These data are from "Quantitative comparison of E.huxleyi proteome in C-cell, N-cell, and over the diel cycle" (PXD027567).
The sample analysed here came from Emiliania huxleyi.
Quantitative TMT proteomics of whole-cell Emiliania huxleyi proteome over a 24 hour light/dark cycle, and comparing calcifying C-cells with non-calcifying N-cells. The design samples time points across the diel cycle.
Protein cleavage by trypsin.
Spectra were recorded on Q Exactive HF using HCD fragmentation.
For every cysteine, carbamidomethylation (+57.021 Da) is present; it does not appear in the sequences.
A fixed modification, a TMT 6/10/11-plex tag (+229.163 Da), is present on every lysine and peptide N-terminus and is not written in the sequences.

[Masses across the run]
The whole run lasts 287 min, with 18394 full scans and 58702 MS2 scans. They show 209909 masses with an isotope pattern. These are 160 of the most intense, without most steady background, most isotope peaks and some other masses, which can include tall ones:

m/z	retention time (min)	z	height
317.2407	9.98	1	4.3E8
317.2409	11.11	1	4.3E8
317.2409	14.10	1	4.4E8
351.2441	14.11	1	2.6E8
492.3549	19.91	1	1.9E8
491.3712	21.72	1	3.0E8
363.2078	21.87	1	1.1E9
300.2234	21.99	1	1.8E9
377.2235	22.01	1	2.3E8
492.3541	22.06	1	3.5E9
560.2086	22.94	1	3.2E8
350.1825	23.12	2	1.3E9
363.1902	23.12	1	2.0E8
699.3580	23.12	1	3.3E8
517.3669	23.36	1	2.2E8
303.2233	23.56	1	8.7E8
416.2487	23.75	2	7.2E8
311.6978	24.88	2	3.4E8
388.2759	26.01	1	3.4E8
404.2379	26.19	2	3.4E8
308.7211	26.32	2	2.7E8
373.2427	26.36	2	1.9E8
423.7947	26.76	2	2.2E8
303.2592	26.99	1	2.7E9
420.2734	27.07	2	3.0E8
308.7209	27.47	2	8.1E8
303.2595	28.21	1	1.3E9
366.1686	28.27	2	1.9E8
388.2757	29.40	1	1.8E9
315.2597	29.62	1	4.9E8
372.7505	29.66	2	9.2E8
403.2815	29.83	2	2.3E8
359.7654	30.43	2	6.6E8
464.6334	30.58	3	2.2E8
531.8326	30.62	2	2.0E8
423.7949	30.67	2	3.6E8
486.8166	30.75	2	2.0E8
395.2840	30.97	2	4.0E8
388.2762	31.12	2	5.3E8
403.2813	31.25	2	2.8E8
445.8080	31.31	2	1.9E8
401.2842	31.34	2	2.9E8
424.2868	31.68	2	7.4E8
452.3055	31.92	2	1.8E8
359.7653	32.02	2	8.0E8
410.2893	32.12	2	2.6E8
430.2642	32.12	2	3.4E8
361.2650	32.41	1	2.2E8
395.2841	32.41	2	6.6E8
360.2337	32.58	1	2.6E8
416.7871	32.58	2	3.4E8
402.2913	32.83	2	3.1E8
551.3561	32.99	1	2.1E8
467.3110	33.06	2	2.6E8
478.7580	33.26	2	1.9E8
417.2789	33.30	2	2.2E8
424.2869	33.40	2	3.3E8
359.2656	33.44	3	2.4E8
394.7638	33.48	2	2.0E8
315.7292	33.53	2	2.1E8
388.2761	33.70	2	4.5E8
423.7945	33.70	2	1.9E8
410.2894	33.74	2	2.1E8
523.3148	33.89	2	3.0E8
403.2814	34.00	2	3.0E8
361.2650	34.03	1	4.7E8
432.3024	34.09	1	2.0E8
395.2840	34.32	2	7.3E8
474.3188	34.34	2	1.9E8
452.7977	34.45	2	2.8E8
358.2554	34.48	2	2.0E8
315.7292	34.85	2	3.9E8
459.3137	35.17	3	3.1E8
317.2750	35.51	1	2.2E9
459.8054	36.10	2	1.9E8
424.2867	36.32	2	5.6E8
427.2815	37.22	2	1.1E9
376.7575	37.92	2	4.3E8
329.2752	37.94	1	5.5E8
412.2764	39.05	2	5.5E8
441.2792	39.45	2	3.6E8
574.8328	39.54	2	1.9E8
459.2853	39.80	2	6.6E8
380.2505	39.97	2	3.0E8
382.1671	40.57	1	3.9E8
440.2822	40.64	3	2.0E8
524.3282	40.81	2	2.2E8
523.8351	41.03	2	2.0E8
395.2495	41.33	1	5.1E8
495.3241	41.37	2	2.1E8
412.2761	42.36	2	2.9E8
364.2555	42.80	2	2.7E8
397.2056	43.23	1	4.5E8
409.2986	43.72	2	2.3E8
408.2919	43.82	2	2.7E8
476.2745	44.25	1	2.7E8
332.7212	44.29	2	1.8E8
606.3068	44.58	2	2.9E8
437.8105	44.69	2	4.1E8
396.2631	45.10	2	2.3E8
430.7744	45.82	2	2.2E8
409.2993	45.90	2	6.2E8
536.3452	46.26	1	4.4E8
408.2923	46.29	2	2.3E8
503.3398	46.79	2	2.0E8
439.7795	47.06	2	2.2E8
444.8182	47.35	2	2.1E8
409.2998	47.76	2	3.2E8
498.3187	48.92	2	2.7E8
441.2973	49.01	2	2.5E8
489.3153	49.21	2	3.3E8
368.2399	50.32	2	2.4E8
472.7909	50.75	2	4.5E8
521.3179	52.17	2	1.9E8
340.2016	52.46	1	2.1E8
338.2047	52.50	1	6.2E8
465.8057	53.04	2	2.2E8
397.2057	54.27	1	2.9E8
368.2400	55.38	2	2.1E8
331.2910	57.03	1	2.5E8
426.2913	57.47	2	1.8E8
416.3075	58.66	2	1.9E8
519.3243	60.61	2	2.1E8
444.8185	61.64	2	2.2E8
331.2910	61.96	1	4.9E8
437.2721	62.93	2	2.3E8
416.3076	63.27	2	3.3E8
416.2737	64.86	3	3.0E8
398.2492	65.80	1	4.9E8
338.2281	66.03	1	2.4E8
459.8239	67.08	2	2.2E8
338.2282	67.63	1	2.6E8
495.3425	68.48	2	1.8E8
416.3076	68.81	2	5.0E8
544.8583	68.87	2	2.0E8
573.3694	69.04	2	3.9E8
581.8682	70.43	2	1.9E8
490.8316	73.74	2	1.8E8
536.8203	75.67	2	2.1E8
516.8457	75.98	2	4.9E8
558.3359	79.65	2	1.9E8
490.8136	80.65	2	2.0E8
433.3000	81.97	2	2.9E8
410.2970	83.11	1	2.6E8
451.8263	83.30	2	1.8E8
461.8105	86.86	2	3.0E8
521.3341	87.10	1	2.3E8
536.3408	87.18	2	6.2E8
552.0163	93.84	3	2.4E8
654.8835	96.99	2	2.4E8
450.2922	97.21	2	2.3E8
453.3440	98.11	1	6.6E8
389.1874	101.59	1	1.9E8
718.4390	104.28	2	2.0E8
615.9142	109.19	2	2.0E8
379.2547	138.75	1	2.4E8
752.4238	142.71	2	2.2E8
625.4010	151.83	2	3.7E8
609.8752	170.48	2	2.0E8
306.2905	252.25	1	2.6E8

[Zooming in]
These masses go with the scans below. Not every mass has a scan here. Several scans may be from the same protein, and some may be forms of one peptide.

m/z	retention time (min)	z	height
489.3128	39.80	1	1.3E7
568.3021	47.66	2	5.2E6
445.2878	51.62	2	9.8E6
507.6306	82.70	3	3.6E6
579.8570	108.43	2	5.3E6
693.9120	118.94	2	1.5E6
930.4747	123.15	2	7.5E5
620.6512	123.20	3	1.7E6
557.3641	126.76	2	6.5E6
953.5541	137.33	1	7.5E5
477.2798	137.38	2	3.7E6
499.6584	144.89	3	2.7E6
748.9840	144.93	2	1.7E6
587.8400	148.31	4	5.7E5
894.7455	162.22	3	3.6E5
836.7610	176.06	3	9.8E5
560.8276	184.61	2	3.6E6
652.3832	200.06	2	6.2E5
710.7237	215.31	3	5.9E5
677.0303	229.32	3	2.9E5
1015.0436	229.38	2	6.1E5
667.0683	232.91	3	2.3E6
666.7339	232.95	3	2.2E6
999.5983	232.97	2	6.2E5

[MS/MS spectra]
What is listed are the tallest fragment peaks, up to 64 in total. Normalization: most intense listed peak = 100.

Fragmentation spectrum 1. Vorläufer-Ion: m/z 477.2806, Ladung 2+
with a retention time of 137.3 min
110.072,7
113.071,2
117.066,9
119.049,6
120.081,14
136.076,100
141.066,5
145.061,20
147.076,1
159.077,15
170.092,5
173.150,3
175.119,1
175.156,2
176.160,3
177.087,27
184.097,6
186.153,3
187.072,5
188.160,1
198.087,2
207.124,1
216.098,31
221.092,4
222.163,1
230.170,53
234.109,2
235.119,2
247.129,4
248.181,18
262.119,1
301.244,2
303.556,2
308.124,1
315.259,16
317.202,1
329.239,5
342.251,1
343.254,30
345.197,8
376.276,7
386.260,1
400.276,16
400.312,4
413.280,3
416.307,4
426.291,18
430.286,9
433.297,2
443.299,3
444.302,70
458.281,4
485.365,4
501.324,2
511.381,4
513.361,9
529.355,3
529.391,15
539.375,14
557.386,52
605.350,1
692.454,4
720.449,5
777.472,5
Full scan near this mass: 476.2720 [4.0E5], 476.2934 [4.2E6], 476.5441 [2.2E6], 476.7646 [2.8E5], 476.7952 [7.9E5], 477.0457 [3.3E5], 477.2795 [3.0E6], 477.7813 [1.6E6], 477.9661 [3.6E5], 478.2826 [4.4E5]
Annotation: 117.066 int GS-CO, 136.076 Y immonium, 145.061 int GS, 159.077 y2-H2O, 177.087 y2, 216.098 y3-H2O, 221.092 int YG, 230.170 cleaved tag, 234.109 y3, 308.124 int YGS, 315.259 a1, 343.254 b1, 416.307 a2, 426.291 b2-H2O, 444.302 b2, 529.391 a3, 539.375 b3-H2O, 557.386 b3, 692.454 a4, 720.449 b4, 777.472 b5
Rank 1: LTLYGSA - 90%

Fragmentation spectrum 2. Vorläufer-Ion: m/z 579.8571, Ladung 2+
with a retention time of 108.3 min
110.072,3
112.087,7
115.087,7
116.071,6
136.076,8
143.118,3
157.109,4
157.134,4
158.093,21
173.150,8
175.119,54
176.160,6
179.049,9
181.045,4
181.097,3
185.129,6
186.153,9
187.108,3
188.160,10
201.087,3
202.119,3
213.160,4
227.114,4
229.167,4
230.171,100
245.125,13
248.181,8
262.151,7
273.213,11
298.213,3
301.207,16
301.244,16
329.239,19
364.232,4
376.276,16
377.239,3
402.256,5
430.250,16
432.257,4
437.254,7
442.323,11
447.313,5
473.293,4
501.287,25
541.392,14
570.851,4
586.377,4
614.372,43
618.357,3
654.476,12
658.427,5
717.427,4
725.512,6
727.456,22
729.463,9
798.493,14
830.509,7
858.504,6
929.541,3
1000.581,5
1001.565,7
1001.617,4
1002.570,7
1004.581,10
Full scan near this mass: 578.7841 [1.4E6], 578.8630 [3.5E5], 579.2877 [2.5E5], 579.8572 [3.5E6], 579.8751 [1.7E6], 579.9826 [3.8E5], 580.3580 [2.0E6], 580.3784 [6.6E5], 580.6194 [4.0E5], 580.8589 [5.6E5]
Annotation: 112.087 R-NH3 immonium, 157.109 y1-H2O, 157.134 int AL-CO, 158.093 y1-NH3, 175.119 y1, 185.129 int AL, 187.108 int VS, 201.087 int EA, 230.171 cleaved tag, 245.125 y2-NH3, 262.151 y2, 273.213 a1, 298.213 int ALL, 301.207 b1, 402.256 a2, 430.250 b2, 432.257 y4, 473.293 a3, 501.287 b3, 570.851 precursor-H2O++, 586.377 a4, 614.372 b4, 658.427 y6, 727.456 b5, 729.463 y7, 798.493 b6, 858.504 y8
Rank 1: AEALLAVSR - 99%

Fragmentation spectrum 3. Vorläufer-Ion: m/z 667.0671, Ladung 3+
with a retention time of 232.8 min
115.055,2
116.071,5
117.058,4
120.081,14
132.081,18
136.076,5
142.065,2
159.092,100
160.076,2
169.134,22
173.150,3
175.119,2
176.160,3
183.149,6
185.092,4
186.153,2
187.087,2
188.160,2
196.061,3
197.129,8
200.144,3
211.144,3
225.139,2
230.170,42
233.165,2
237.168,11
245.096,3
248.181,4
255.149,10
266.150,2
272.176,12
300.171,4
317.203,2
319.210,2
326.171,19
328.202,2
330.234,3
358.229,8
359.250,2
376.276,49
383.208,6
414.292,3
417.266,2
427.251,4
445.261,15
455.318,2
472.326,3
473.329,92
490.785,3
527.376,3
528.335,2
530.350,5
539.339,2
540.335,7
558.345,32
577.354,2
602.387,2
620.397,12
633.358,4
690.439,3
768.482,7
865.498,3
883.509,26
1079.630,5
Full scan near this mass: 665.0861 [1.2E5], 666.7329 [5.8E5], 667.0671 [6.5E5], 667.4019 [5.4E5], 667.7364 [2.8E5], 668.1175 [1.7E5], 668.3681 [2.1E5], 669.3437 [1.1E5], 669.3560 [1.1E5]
Annotation: 120.081 F immonium, 159.092 W immonium, 169.134 int PV-CO, 183.149 int LP-CO, 197.129 int PV, 211.144 int LP, 230.170 cleaved tag, 237.168 y2++, 272.176 int WL-CO, 300.171 int WL, 326.171 int PLD, 330.234 a1, 358.229 b1, 359.250 y1-NH3, 376.276 y1, 383.208 int PVW, 417.266 a2, 427.251 b2-H2O, 445.261 b2, 455.318 y2-H2O, 473.329 y2, 530.350 a3, 540.335 b3-H2O, 558.345 b3, 602.387 y3-H2O, 620.397 y3, 768.482 b5, 865.498 b6-H2O, 883.509 b6, 1079.630 b8
Rank 1: QSLPLDPVWLFPK via the M+1 peak - 99%

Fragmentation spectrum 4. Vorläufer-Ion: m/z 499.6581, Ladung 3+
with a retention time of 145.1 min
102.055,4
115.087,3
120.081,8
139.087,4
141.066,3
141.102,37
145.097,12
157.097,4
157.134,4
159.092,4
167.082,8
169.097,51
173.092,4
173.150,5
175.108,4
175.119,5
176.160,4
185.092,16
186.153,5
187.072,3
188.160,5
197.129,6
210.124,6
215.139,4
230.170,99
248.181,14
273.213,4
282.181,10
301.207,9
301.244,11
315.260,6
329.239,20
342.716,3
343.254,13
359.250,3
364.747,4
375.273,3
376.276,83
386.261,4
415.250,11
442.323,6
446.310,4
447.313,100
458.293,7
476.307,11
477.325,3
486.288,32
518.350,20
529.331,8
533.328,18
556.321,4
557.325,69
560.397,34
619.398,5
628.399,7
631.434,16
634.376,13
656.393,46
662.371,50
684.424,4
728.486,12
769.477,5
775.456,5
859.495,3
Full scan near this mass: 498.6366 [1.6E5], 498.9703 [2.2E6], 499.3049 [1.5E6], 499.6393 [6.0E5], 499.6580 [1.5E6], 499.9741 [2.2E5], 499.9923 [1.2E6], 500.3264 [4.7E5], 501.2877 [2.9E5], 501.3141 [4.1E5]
Annotation: 141.102 int PA-CO, 169.097 int PA, 230.170 cleaved tag, 273.213 a1, 282.181 int IPA, 301.207 b1, 359.250 y1-NH3, 364.747 y5++, 376.276 y1, 415.250 b2, 447.313 y2, 458.293 a3, 486.288 b3, 529.331 a4, 557.325 b4, 560.397 y3, 628.399 a5, 631.434 y4, 656.393 b5, 728.486 y5, 769.477 b6
Rank 1: ANAAVIPALAK - 99%

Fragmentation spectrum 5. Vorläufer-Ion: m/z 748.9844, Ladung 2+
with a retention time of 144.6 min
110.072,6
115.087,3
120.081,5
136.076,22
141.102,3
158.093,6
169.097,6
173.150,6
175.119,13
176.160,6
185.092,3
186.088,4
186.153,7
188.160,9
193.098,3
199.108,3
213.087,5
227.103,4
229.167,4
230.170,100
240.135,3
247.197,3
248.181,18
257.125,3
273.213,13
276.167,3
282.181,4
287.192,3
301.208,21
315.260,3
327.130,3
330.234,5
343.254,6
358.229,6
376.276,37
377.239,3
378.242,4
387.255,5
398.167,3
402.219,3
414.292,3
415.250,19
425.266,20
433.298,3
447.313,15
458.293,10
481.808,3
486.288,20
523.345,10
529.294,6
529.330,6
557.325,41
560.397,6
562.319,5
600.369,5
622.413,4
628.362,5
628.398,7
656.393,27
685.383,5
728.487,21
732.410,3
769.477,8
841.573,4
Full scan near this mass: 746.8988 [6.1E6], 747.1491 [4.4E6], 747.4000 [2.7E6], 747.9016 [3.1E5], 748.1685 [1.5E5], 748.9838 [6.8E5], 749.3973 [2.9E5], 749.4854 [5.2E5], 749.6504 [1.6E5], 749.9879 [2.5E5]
Same neutral mass as scan 4, in a different charge state and at about the same time. The peaks in common include that scan's b3, b4, b5, b6, y1, y2, y3 and y5.
Annotation: 230.170 cleaved tag, 257.125 int NAA, 273.213 a1, 282.181 int IPA, 301.208 b1, 376.276 y1, 387.255 a2, 415.250 b2, 447.313 y2, 458.293 a3, 486.288 b3, 529.330 a4, 557.325 b4, 560.397 y3, 628.398 a5, 656.393 b5, 728.487 y5, 769.477 b6, 841.573 y6
Rank 1: ANAAVIPALAK - 99%
Probably mixed in: GANGVGYTNYPDNAVFK, charge 3, m/z 749.06; its peaks: 358.229 b2, 523.345 y2, 529.294 b4, 622.413 y3, 628.362 b5, 685.383 b6

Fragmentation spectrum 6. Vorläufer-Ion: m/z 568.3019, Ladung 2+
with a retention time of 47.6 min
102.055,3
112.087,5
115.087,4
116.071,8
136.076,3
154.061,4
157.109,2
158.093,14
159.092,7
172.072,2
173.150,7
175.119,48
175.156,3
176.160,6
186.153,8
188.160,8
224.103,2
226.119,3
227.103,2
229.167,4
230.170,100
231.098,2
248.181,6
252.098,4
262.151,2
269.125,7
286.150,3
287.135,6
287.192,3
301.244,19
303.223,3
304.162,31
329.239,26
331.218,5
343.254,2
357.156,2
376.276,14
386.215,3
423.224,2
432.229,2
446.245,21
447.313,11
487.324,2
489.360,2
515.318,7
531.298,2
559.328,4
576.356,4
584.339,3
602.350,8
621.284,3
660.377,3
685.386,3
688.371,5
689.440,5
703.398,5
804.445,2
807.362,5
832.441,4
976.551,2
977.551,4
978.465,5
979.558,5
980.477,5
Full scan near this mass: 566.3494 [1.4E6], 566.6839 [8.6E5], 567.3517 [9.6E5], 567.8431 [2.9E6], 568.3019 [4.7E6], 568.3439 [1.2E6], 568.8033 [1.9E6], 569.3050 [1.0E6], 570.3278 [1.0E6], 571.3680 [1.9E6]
Annotation: 102.055 E immonium, 112.087 R-NH3 immonium, 157.109 y1-H2O, 158.093 y1-NH3, 159.092 W immonium, 175.119 y1, 230.170 cleaved tag, 286.150 y2-H2O, 287.135 y2-NH3, 301.244 a1, 304.162 y2, 329.239 b1, 487.324 a2, 515.318 b2, 584.339 b3-H2O, 602.350 b3, 621.284 y5, 685.386 b4-H2O, 703.398 b4, 804.445 a5, 807.362 y6, 832.441 b5
Rank 1: VWSTEER - 90%

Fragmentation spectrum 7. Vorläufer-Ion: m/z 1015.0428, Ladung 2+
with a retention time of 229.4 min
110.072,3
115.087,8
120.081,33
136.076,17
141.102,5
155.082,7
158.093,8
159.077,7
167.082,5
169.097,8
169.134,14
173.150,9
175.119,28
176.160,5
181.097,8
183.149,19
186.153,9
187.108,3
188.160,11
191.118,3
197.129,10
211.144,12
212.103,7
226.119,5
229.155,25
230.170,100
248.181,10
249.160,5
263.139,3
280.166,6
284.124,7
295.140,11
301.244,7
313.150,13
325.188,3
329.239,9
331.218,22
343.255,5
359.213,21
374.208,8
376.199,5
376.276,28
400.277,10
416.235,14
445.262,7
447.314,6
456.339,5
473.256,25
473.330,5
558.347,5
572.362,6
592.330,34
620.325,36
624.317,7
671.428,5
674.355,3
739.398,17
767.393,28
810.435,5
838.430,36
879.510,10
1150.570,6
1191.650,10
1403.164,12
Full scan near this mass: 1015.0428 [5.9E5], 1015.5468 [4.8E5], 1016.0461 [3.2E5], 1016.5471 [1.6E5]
Annotation: 120.081 F immonium, 136.076 Y immonium, 158.093 y1-NH3, 175.119 y1, 230.170 cleaved tag, 295.140 int PTN-H2O, 313.150 int PTN, 325.188 int NPI, 331.218 a1, 359.213 b1, 374.208 int PIY, 376.199 y3-NH3, 416.235 b2, 445.262 a3, 473.256 b3, 592.330 a4, 620.325 b4, 739.398 a5, 767.393 b5, 810.435 a6, 838.430 b6, 879.510 y7, 1150.570 b9, 1191.650 y10
Rank 1: EGGFFAPTNPIYLFAR - 99%

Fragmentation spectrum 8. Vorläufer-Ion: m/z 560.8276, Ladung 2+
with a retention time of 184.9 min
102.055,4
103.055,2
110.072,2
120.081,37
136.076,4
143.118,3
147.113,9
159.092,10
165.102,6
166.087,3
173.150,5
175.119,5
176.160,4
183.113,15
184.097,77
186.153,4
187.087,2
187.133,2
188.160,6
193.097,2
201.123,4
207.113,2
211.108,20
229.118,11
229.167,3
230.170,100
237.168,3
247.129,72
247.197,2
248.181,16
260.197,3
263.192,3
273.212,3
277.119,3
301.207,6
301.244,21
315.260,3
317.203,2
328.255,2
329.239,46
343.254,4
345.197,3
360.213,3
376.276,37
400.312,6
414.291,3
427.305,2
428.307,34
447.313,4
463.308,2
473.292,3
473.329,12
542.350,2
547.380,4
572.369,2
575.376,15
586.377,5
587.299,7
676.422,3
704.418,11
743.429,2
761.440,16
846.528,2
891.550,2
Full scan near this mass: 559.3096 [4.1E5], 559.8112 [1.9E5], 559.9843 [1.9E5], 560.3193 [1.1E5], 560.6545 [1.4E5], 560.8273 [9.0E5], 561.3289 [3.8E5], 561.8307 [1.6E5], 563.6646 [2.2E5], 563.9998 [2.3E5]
Annotation: no ion series assigned
Rank 1: unassigned

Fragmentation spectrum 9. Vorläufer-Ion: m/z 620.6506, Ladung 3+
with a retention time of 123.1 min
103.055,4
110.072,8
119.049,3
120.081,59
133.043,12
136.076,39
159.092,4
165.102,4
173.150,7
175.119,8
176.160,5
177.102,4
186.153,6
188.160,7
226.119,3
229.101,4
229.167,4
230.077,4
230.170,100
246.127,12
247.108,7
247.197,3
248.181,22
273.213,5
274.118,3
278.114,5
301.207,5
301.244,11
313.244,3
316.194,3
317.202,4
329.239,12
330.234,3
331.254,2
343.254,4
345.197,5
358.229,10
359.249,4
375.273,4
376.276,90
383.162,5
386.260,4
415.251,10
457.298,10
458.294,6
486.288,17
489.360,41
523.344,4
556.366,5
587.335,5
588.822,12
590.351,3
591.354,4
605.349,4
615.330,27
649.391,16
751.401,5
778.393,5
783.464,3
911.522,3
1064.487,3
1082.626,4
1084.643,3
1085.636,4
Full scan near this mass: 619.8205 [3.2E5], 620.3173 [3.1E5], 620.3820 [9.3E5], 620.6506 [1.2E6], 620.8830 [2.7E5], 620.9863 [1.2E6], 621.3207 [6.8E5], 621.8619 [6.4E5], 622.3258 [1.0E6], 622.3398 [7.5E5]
Annotation: 120.081 F immonium, 133.043 C(cam) immonium, 136.076 Y immonium, 230.077 int ND, 230.170 cleaved tag, 278.114 int YN, 330.234 a1, 358.229 b1, 359.249 y1-NH3, 376.276 y1, 415.251 b2, 458.294 a3, 486.288 b3, 489.360 y2, 587.335 a4, 615.330 b4, 649.391 y3, 778.393 b5, 1064.487 b8
Rank 1: QGAEYNDGFCLK - 99%

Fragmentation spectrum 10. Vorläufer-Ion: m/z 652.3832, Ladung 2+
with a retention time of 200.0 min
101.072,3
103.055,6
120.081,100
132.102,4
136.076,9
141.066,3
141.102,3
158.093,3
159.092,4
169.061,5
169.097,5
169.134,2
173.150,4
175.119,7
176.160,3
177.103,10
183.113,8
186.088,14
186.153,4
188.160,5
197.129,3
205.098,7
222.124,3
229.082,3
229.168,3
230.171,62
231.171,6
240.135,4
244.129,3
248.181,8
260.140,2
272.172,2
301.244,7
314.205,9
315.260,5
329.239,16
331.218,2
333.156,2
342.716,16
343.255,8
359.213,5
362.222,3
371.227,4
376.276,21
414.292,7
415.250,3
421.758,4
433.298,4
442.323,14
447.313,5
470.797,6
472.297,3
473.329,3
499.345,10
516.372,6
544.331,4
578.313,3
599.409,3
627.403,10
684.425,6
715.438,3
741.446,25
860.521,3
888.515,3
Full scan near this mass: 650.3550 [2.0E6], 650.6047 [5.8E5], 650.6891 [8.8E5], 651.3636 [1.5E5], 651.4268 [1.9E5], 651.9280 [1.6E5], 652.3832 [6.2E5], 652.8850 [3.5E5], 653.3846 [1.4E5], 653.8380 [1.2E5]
Annotation: 101.072 Q immonium, 120.081 F immonium, 132.102 y1, 230.171 cleaved tag, 231.171 y2, 301.244 a1, 329.239 b1, 333.156 int FGQ, 442.323 b2, 499.345 b3, 599.409 a4, 627.403 b4, 684.425 b5, 741.446 b6, 860.521 a7, 888.515 b7
Rank 1: VLGQGGFGQVL - 99%

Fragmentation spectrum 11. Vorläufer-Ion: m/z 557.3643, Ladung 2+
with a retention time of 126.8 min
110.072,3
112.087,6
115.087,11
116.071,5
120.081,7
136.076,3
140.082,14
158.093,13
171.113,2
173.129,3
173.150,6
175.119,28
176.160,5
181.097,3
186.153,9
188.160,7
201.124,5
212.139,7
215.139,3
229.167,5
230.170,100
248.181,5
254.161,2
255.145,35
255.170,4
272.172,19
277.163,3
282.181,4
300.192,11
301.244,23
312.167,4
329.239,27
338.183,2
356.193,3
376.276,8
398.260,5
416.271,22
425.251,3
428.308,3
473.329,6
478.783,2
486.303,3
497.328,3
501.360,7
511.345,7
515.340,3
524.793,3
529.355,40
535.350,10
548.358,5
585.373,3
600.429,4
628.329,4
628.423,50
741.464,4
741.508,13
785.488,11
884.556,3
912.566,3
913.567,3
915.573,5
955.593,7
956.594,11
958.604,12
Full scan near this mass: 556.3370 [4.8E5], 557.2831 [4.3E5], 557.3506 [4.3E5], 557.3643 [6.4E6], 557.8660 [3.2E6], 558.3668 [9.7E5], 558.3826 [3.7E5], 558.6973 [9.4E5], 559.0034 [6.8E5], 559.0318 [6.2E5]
Annotation: 112.087 R-NH3 immonium, 158.093 y1-NH3, 173.129 int SL-CO, 175.119 y1, 201.124 int SL, 215.139 int LT, 230.170 cleaved tag, 254.161 y2-H2O, 255.145 y2-NH3, 272.172 y2, 282.181 int SLV-H2O, 300.192 int SLV, 301.244 a1, 329.239 b1, 356.193 y3-NH3, 398.260 b2-H2O, 416.271 b2, 486.303 y4, 501.360 a3, 511.345 b3-H2O, 529.355 b3, 548.358 precursor-H2O++, 585.373 y5, 600.429 a4, 628.423 b4, 741.508 b5, 785.488 y7
Rank 1: VSLVLTPR - 99%

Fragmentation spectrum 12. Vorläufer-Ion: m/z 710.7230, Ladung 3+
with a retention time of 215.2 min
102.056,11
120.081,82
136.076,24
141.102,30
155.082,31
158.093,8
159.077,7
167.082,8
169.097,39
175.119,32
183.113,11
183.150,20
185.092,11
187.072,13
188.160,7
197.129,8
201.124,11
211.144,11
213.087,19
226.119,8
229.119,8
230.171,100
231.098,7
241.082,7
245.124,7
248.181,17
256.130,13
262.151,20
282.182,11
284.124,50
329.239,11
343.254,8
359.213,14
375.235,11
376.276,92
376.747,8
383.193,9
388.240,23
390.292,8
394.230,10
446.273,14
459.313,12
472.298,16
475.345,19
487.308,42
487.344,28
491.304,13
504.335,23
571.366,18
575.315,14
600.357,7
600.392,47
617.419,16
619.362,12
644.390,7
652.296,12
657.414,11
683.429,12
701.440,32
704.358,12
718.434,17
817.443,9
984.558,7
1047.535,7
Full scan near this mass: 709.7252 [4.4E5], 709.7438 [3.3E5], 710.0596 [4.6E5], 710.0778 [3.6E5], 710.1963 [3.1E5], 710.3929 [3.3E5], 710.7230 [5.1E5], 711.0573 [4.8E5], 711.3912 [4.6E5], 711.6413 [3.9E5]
Annotation: 102.056 E immonium, 158.093 y1-NH3, 175.119 y1, 230.171 cleaved tag, 245.124 y2-NH3, 256.130 int TPG, 262.151 y2, 284.124 int PGE, 375.235 y3, 383.193 int PGEV, 388.240 b2, 446.273 y4, 459.313 a3, 487.308 b3, 575.315 y5, 600.392 b4, 683.429 b5-H2O, 701.440 b5, 704.358 y6, 817.443 y7, 984.558 b8, 1047.535 y9
Rank 1: GTVLTPGEVTELEEAISR - 99%

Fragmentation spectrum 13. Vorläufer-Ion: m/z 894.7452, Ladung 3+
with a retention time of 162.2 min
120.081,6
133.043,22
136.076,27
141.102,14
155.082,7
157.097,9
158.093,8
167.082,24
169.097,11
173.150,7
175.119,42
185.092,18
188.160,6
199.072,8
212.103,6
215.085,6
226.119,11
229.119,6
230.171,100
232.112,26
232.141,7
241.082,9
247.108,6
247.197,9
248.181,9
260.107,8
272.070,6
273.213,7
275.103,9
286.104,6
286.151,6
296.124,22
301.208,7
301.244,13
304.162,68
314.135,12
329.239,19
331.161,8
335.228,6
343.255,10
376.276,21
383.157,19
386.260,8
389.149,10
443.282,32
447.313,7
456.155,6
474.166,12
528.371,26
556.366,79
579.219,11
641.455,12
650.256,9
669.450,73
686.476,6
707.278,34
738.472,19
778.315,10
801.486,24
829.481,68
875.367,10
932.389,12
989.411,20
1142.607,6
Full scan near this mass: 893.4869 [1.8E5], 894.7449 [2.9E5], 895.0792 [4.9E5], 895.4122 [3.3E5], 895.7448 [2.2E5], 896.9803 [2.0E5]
Annotation: 133.043 C(cam) immonium, 136.076 Y immonium, 141.102 int PA-CO, 155.082 int GP, 157.097 int PS-CO, 158.093 y1-NH3, 167.082 int PS-H2O, 169.097 int PA, 175.119 y1, 185.092 int PS, 212.103 int GGP, 226.119 int GPA, 229.119 int VE, 230.171 cleaved tag, 232.112 int CV-CO, 260.107 int CV, 286.151 y2-H2O, 296.124 int PSE-H2O, 301.244 a1, 304.162 y2, 314.135 int PSE, 329.239 b1, 386.260 b2, 389.149 int ECV, 443.282 b3, 474.166 int CPSE, 528.371 a4, 556.366 b4, 579.219 y4, 641.455 a5, 650.256 y5, 669.450 b5, 707.278 y6, 778.315 y7, 801.486 a6, 829.481 b6, 875.367 y8, 932.389 y9, 989.411 y10, 1142.607 b9
Rank 1: VGGLLCPSECVEYGGPAGACDER - 99%

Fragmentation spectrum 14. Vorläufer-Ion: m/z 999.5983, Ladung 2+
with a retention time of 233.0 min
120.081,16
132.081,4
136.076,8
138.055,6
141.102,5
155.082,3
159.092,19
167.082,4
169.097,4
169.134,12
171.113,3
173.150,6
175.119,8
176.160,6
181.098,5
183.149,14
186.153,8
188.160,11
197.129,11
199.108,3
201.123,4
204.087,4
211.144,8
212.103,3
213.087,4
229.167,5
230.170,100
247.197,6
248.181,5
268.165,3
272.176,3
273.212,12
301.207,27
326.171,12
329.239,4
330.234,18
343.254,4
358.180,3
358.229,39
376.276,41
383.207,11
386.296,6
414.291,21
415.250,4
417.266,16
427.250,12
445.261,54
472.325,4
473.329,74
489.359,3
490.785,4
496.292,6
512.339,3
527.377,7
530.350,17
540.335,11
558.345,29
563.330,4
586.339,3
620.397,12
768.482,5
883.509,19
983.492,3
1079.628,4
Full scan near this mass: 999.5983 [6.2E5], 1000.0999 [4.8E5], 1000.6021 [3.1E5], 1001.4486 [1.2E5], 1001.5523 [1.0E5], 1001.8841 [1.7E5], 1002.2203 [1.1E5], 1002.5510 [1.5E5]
Annotation: 120.081 F immonium, 159.092 W immonium, 169.134 int PV-CO, 183.149 int LP-CO, 197.129 int PV, 201.123 int SL, 211.144 int LP, 213.087 int DP, 230.170 cleaved tag, 326.171 int PLD, 330.234 a1, 358.229 b1, 376.276 y1, 383.207 int PVW, 417.266 a2, 427.250 b2-H2O, 445.261 b2, 473.329 y2, 496.292 int PVWL, 530.350 a3, 540.335 b3-H2O, 558.345 b3, 620.397 y3, 768.482 b5, 883.509 b6, 1079.628 b8
Rank 1: QSLPLDPVWLFPK - 99%

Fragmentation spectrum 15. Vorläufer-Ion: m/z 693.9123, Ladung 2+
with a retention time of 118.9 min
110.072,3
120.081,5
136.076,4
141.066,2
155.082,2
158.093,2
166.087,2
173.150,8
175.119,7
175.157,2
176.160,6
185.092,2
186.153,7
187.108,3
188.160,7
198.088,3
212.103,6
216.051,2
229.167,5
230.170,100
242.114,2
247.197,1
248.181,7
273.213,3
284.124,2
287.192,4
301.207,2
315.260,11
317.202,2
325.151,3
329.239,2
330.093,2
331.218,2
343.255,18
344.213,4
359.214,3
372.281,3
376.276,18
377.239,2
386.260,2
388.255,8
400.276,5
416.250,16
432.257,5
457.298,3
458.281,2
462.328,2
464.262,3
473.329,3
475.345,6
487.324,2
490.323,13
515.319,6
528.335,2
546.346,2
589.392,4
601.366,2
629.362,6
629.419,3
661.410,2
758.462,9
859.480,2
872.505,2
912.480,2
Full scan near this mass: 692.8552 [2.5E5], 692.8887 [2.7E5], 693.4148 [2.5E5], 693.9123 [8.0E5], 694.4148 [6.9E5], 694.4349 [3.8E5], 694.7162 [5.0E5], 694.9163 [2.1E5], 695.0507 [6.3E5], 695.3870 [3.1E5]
Annotation: no ion series assigned
Rank 1: no reliable match

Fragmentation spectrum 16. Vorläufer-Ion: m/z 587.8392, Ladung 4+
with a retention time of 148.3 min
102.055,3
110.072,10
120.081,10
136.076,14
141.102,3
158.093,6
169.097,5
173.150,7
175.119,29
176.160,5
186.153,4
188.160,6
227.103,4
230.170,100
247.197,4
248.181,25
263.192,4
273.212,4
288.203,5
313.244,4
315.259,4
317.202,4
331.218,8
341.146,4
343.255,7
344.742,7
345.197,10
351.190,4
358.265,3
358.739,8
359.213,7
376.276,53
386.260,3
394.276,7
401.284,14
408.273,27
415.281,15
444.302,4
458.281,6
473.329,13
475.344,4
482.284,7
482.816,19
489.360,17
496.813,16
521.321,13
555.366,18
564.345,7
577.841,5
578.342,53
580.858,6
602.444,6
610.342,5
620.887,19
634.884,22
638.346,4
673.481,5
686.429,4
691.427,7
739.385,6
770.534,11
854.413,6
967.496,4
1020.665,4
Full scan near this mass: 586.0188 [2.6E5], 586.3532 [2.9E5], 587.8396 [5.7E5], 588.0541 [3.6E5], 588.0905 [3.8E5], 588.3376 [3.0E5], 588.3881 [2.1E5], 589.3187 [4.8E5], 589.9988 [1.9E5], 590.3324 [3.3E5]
Annotation: 102.055 E immonium, 110.072 H immonium, 158.093 y1-NH3, 175.119 y1, 230.170 cleaved tag, 288.203 y2, 317.202 a1, 341.146 int PEN, 345.197 b1, 408.273 b3++, 458.281 b2, 482.284 y4, 521.321 b5++, 578.342 b6++, 610.342 y5, 634.884 b7++, 691.427 b8++, 739.385 y6, 854.413 y7, 967.496 y8
Rank 1: DLKPENLLIDEQGHIR - 99%

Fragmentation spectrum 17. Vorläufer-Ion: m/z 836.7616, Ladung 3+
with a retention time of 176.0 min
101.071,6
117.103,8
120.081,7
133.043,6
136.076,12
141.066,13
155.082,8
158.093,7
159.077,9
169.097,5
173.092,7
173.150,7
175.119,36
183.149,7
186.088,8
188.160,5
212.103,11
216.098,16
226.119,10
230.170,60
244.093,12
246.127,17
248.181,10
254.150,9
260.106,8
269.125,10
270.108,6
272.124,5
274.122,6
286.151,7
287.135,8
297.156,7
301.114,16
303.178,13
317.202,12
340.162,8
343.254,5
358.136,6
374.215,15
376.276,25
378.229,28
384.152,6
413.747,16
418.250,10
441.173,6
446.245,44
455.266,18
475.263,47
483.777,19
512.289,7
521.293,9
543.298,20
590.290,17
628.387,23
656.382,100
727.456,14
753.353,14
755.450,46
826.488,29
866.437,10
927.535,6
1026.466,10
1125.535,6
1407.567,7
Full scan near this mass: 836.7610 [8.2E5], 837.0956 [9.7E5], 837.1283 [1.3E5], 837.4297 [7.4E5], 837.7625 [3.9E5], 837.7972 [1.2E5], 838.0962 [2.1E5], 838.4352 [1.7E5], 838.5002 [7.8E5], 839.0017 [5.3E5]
Annotation: 101.071 Q immonium, 133.043 C(cam) immonium, 136.076 Y immonium, 141.066 int TG-H2O, 155.082 int AT-H2O, 158.093 y1-NH3, 159.077 int TG, 173.092 int AT, 175.119 y1, 186.088 int GGA, 216.098 int TGG, 230.170 cleaved tag, 244.093 int GAD, 246.127 int CL-CO, 260.106 int VC, 272.124 int DGV, 274.122 int CL, 286.151 y2-NH3, 287.135 y5-NH3++, 301.114 int GGAD, 303.178 y2, 317.202 b1, 374.215 y3, 418.250 a2, 446.245 b2, 475.263 y4, 543.298 b3, 590.290 y5, 628.387 a4, 656.382 b4, 727.456 a5, 753.353 y6, 755.450 b5, 826.488 b6, 866.437 y7, 927.535 b7, 1026.466 y8, 1125.535 y9
Rank 1: SEPLVATGGADGVVCLYDTAQR - 99%

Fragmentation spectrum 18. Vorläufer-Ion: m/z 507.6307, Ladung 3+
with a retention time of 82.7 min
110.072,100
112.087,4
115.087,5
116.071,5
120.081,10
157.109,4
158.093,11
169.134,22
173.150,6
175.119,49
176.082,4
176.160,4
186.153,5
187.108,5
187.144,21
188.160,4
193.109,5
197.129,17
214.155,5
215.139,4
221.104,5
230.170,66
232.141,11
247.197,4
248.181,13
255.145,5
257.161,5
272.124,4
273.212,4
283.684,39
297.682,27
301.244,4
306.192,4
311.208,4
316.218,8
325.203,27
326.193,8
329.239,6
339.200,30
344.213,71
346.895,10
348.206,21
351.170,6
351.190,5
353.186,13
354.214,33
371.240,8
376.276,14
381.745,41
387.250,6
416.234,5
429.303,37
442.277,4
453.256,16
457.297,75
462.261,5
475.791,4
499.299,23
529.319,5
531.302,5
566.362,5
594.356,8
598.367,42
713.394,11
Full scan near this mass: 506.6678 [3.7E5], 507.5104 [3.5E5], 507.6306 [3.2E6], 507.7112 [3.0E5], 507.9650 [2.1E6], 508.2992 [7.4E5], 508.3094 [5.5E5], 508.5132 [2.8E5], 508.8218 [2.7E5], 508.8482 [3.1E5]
Annotation: 110.072 H immonium, 112.087 R-NH3 immonium, 157.109 y1-H2O, 158.093 y1-NH3, 169.134 int PV-CO, 175.119 y1, 187.144 int TI-CO, 197.129 int PV, 215.139 int TI, 230.170 cleaved tag, 257.161 y2-NH3, 272.124 int DVG, 297.682 b3++, 316.218 a1, 339.200 b4-H2O++, 344.213 b1, 348.206 b4++, 354.214 y3-NH3, 371.240 y3, 429.303 a2, 442.277 y4, 453.256 b6-H2O++, 457.297 b2, 462.261 b6++, 499.299 y5, 531.302 b8-H2O++, 566.362 a3, 594.356 b3, 598.367 y6, 713.394 y7
Rank 1: NIHTIDVGAPVR - 99%

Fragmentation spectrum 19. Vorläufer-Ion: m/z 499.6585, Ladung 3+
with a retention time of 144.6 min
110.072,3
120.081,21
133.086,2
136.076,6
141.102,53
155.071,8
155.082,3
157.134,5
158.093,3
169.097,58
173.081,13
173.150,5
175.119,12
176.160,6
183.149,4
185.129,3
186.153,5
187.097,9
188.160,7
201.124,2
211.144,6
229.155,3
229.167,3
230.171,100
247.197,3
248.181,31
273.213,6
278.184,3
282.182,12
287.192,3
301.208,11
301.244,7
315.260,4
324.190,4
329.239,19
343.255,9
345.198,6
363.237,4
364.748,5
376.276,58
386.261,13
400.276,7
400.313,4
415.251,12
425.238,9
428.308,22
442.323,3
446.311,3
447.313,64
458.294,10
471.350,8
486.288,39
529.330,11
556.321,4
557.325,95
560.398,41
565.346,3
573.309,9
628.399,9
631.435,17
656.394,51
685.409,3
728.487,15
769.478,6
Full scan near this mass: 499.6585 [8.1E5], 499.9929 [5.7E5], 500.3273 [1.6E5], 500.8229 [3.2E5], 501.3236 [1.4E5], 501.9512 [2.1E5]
The same neutral mass as scan 5, in a different charge state and at about the same time. The peaks in common include that scan's b3, b4, b5, b6, y1, y2, y3 and y5.
Annotation: 141.102 int PA-CO, 157.134 int AL-CO, 169.097 int PA, 183.149 int IP-CO, 185.129 int AL, 211.144 int IP, 230.171 cleaved tag, 273.213 a1, 282.182 int IPA, 301.208 b1, 364.748 y5++, 376.276 y1, 415.251 b2, 447.313 y2, 458.294 a3, 486.288 b3, 529.330 a4, 557.325 b4, 560.398 y3, 628.399 a5, 631.435 y4, 656.394 b5, 728.487 y5, 769.478 b6
Rank 1: ANAAVIPALAK - 99%

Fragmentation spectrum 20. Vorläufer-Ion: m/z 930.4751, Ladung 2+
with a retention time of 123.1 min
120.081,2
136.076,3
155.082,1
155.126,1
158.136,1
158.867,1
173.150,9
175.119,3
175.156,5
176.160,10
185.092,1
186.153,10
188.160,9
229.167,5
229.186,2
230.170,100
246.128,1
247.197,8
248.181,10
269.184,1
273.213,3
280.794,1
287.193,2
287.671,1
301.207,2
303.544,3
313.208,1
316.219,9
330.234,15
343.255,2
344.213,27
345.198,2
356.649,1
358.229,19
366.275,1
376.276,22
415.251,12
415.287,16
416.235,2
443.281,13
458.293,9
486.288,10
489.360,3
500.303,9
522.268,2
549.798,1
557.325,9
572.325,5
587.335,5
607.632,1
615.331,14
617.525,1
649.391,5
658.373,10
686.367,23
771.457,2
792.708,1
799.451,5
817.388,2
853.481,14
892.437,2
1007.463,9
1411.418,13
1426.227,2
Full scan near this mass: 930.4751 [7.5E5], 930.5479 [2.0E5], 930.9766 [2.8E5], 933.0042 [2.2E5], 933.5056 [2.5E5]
Same neutral mass as scan 9, at another charge and at about the same time. Shared peaks include scan 9's b1, b2, b3, b4, y1, y2 and y3.
Annotation: 120.081 F immonium, 136.076 Y immonium, 230.170 cleaved tag, 330.234 a1, 358.229 b1, 376.276 y1, 415.251 b2, 458.293 a3, 486.288 b3, 489.360 y2, 587.335 a4, 615.331 b4, 649.391 y3, 853.481 y5, 892.437 b6, 1007.463 b7
Rank 1: QGAEYNDGFCLK - 99%

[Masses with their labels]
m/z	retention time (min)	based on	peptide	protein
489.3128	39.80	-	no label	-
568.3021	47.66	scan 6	VWSTEER	Pre-mRNA-processing factor 19 (A0A7S3RZ55)
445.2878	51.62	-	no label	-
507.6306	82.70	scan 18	NIHTIDVGAPVR	Pre-mRNA-processing factor 19 (A0A7S3RZ55)
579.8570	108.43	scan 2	AEALLAVSR	Uncharacterized protein (R1BQ03)
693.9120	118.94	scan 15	no label	-
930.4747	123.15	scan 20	QGAEYNDGFCLK	Uncharacterized protein (R1BQ03)
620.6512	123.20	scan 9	QGAEYNDGFCLK	Uncharacterized protein (R1BQ03)
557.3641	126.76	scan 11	VSLVLTPR	Uncharacterized protein (R1BQ03)
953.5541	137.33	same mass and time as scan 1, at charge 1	LTLYGSA	Pre-mRNA-processing factor 19 (A0A7S3RZ55)
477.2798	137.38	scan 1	LTLYGSA	Pre-mRNA-processing factor 19 (A0A7S3RZ55)
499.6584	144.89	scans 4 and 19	ANAAVIPALAK	Uncharacterized protein (R1BQ03)
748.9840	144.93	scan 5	ANAAVIPALAK	Uncharacterized protein (R1BQ03)
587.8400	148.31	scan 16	DLKPENLLIDEQGHIR	Protein kinase domain-containing protein (R1F133)
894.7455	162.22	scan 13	VGGLLCPSECVEYGGPAGACDER	Uncharacterized protein (R1BQ03)
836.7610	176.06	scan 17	SEPLVATGGADGVVCLYDTAQR	Pre-mRNA-processing factor 19 (A0A7S3RZ55)
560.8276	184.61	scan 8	no label	-
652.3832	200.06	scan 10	VLGQGGFGQVL	Protein kinase domain-containing protein (R1F133)
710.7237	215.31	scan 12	GTVLTPGEVTELEEAISR	phosphoenolpyruvate carboxylase (A0A7S3WUI9)
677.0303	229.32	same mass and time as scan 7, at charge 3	EGGFFAPTNPIYLFAR	Uncharacterized protein (R1BQ03)
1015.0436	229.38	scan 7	EGGFFAPTNPIYLFAR	Uncharacterized protein (R1BQ03)
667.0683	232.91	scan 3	QSLPLDPVWLFPK via the M+1 peak	Uncharacterized protein (R1BQ03)
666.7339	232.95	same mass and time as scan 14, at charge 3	QSLPLDPVWLFPK	Uncharacterized protein (R1BQ03)
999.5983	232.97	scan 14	QSLPLDPVWLFPK	Uncharacterized protein (R1BQ03)

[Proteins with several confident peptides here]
- Scans 1, 6, 17 and 18: 4 peptides of Pre-mRNA-processing factor 19 (EHUX00137_LOCUS10951, A0A7S3RZ55). These scans cover residues 63-84, 120-126, 256-267 and 324-330 of its 330 residues.
- Scans 2, 3, 4, 5, 7, 9, 11, 13, 14, 19 and 20: 7 peptides of Uncharacterized protein (EMIHUDRAFT_437431, R1BQ03). These scans cover residues 98-113, 241-264, 286-293, 301-309, 371-382 and 467-489 of its 718 residues.
- Scans 10 and 16: 2 peptides of Protein kinase domain-containing protein (EMIHUDRAFT_234416, R1F133). These scans cover residues 331-341 and 452-467 of its 604 residues.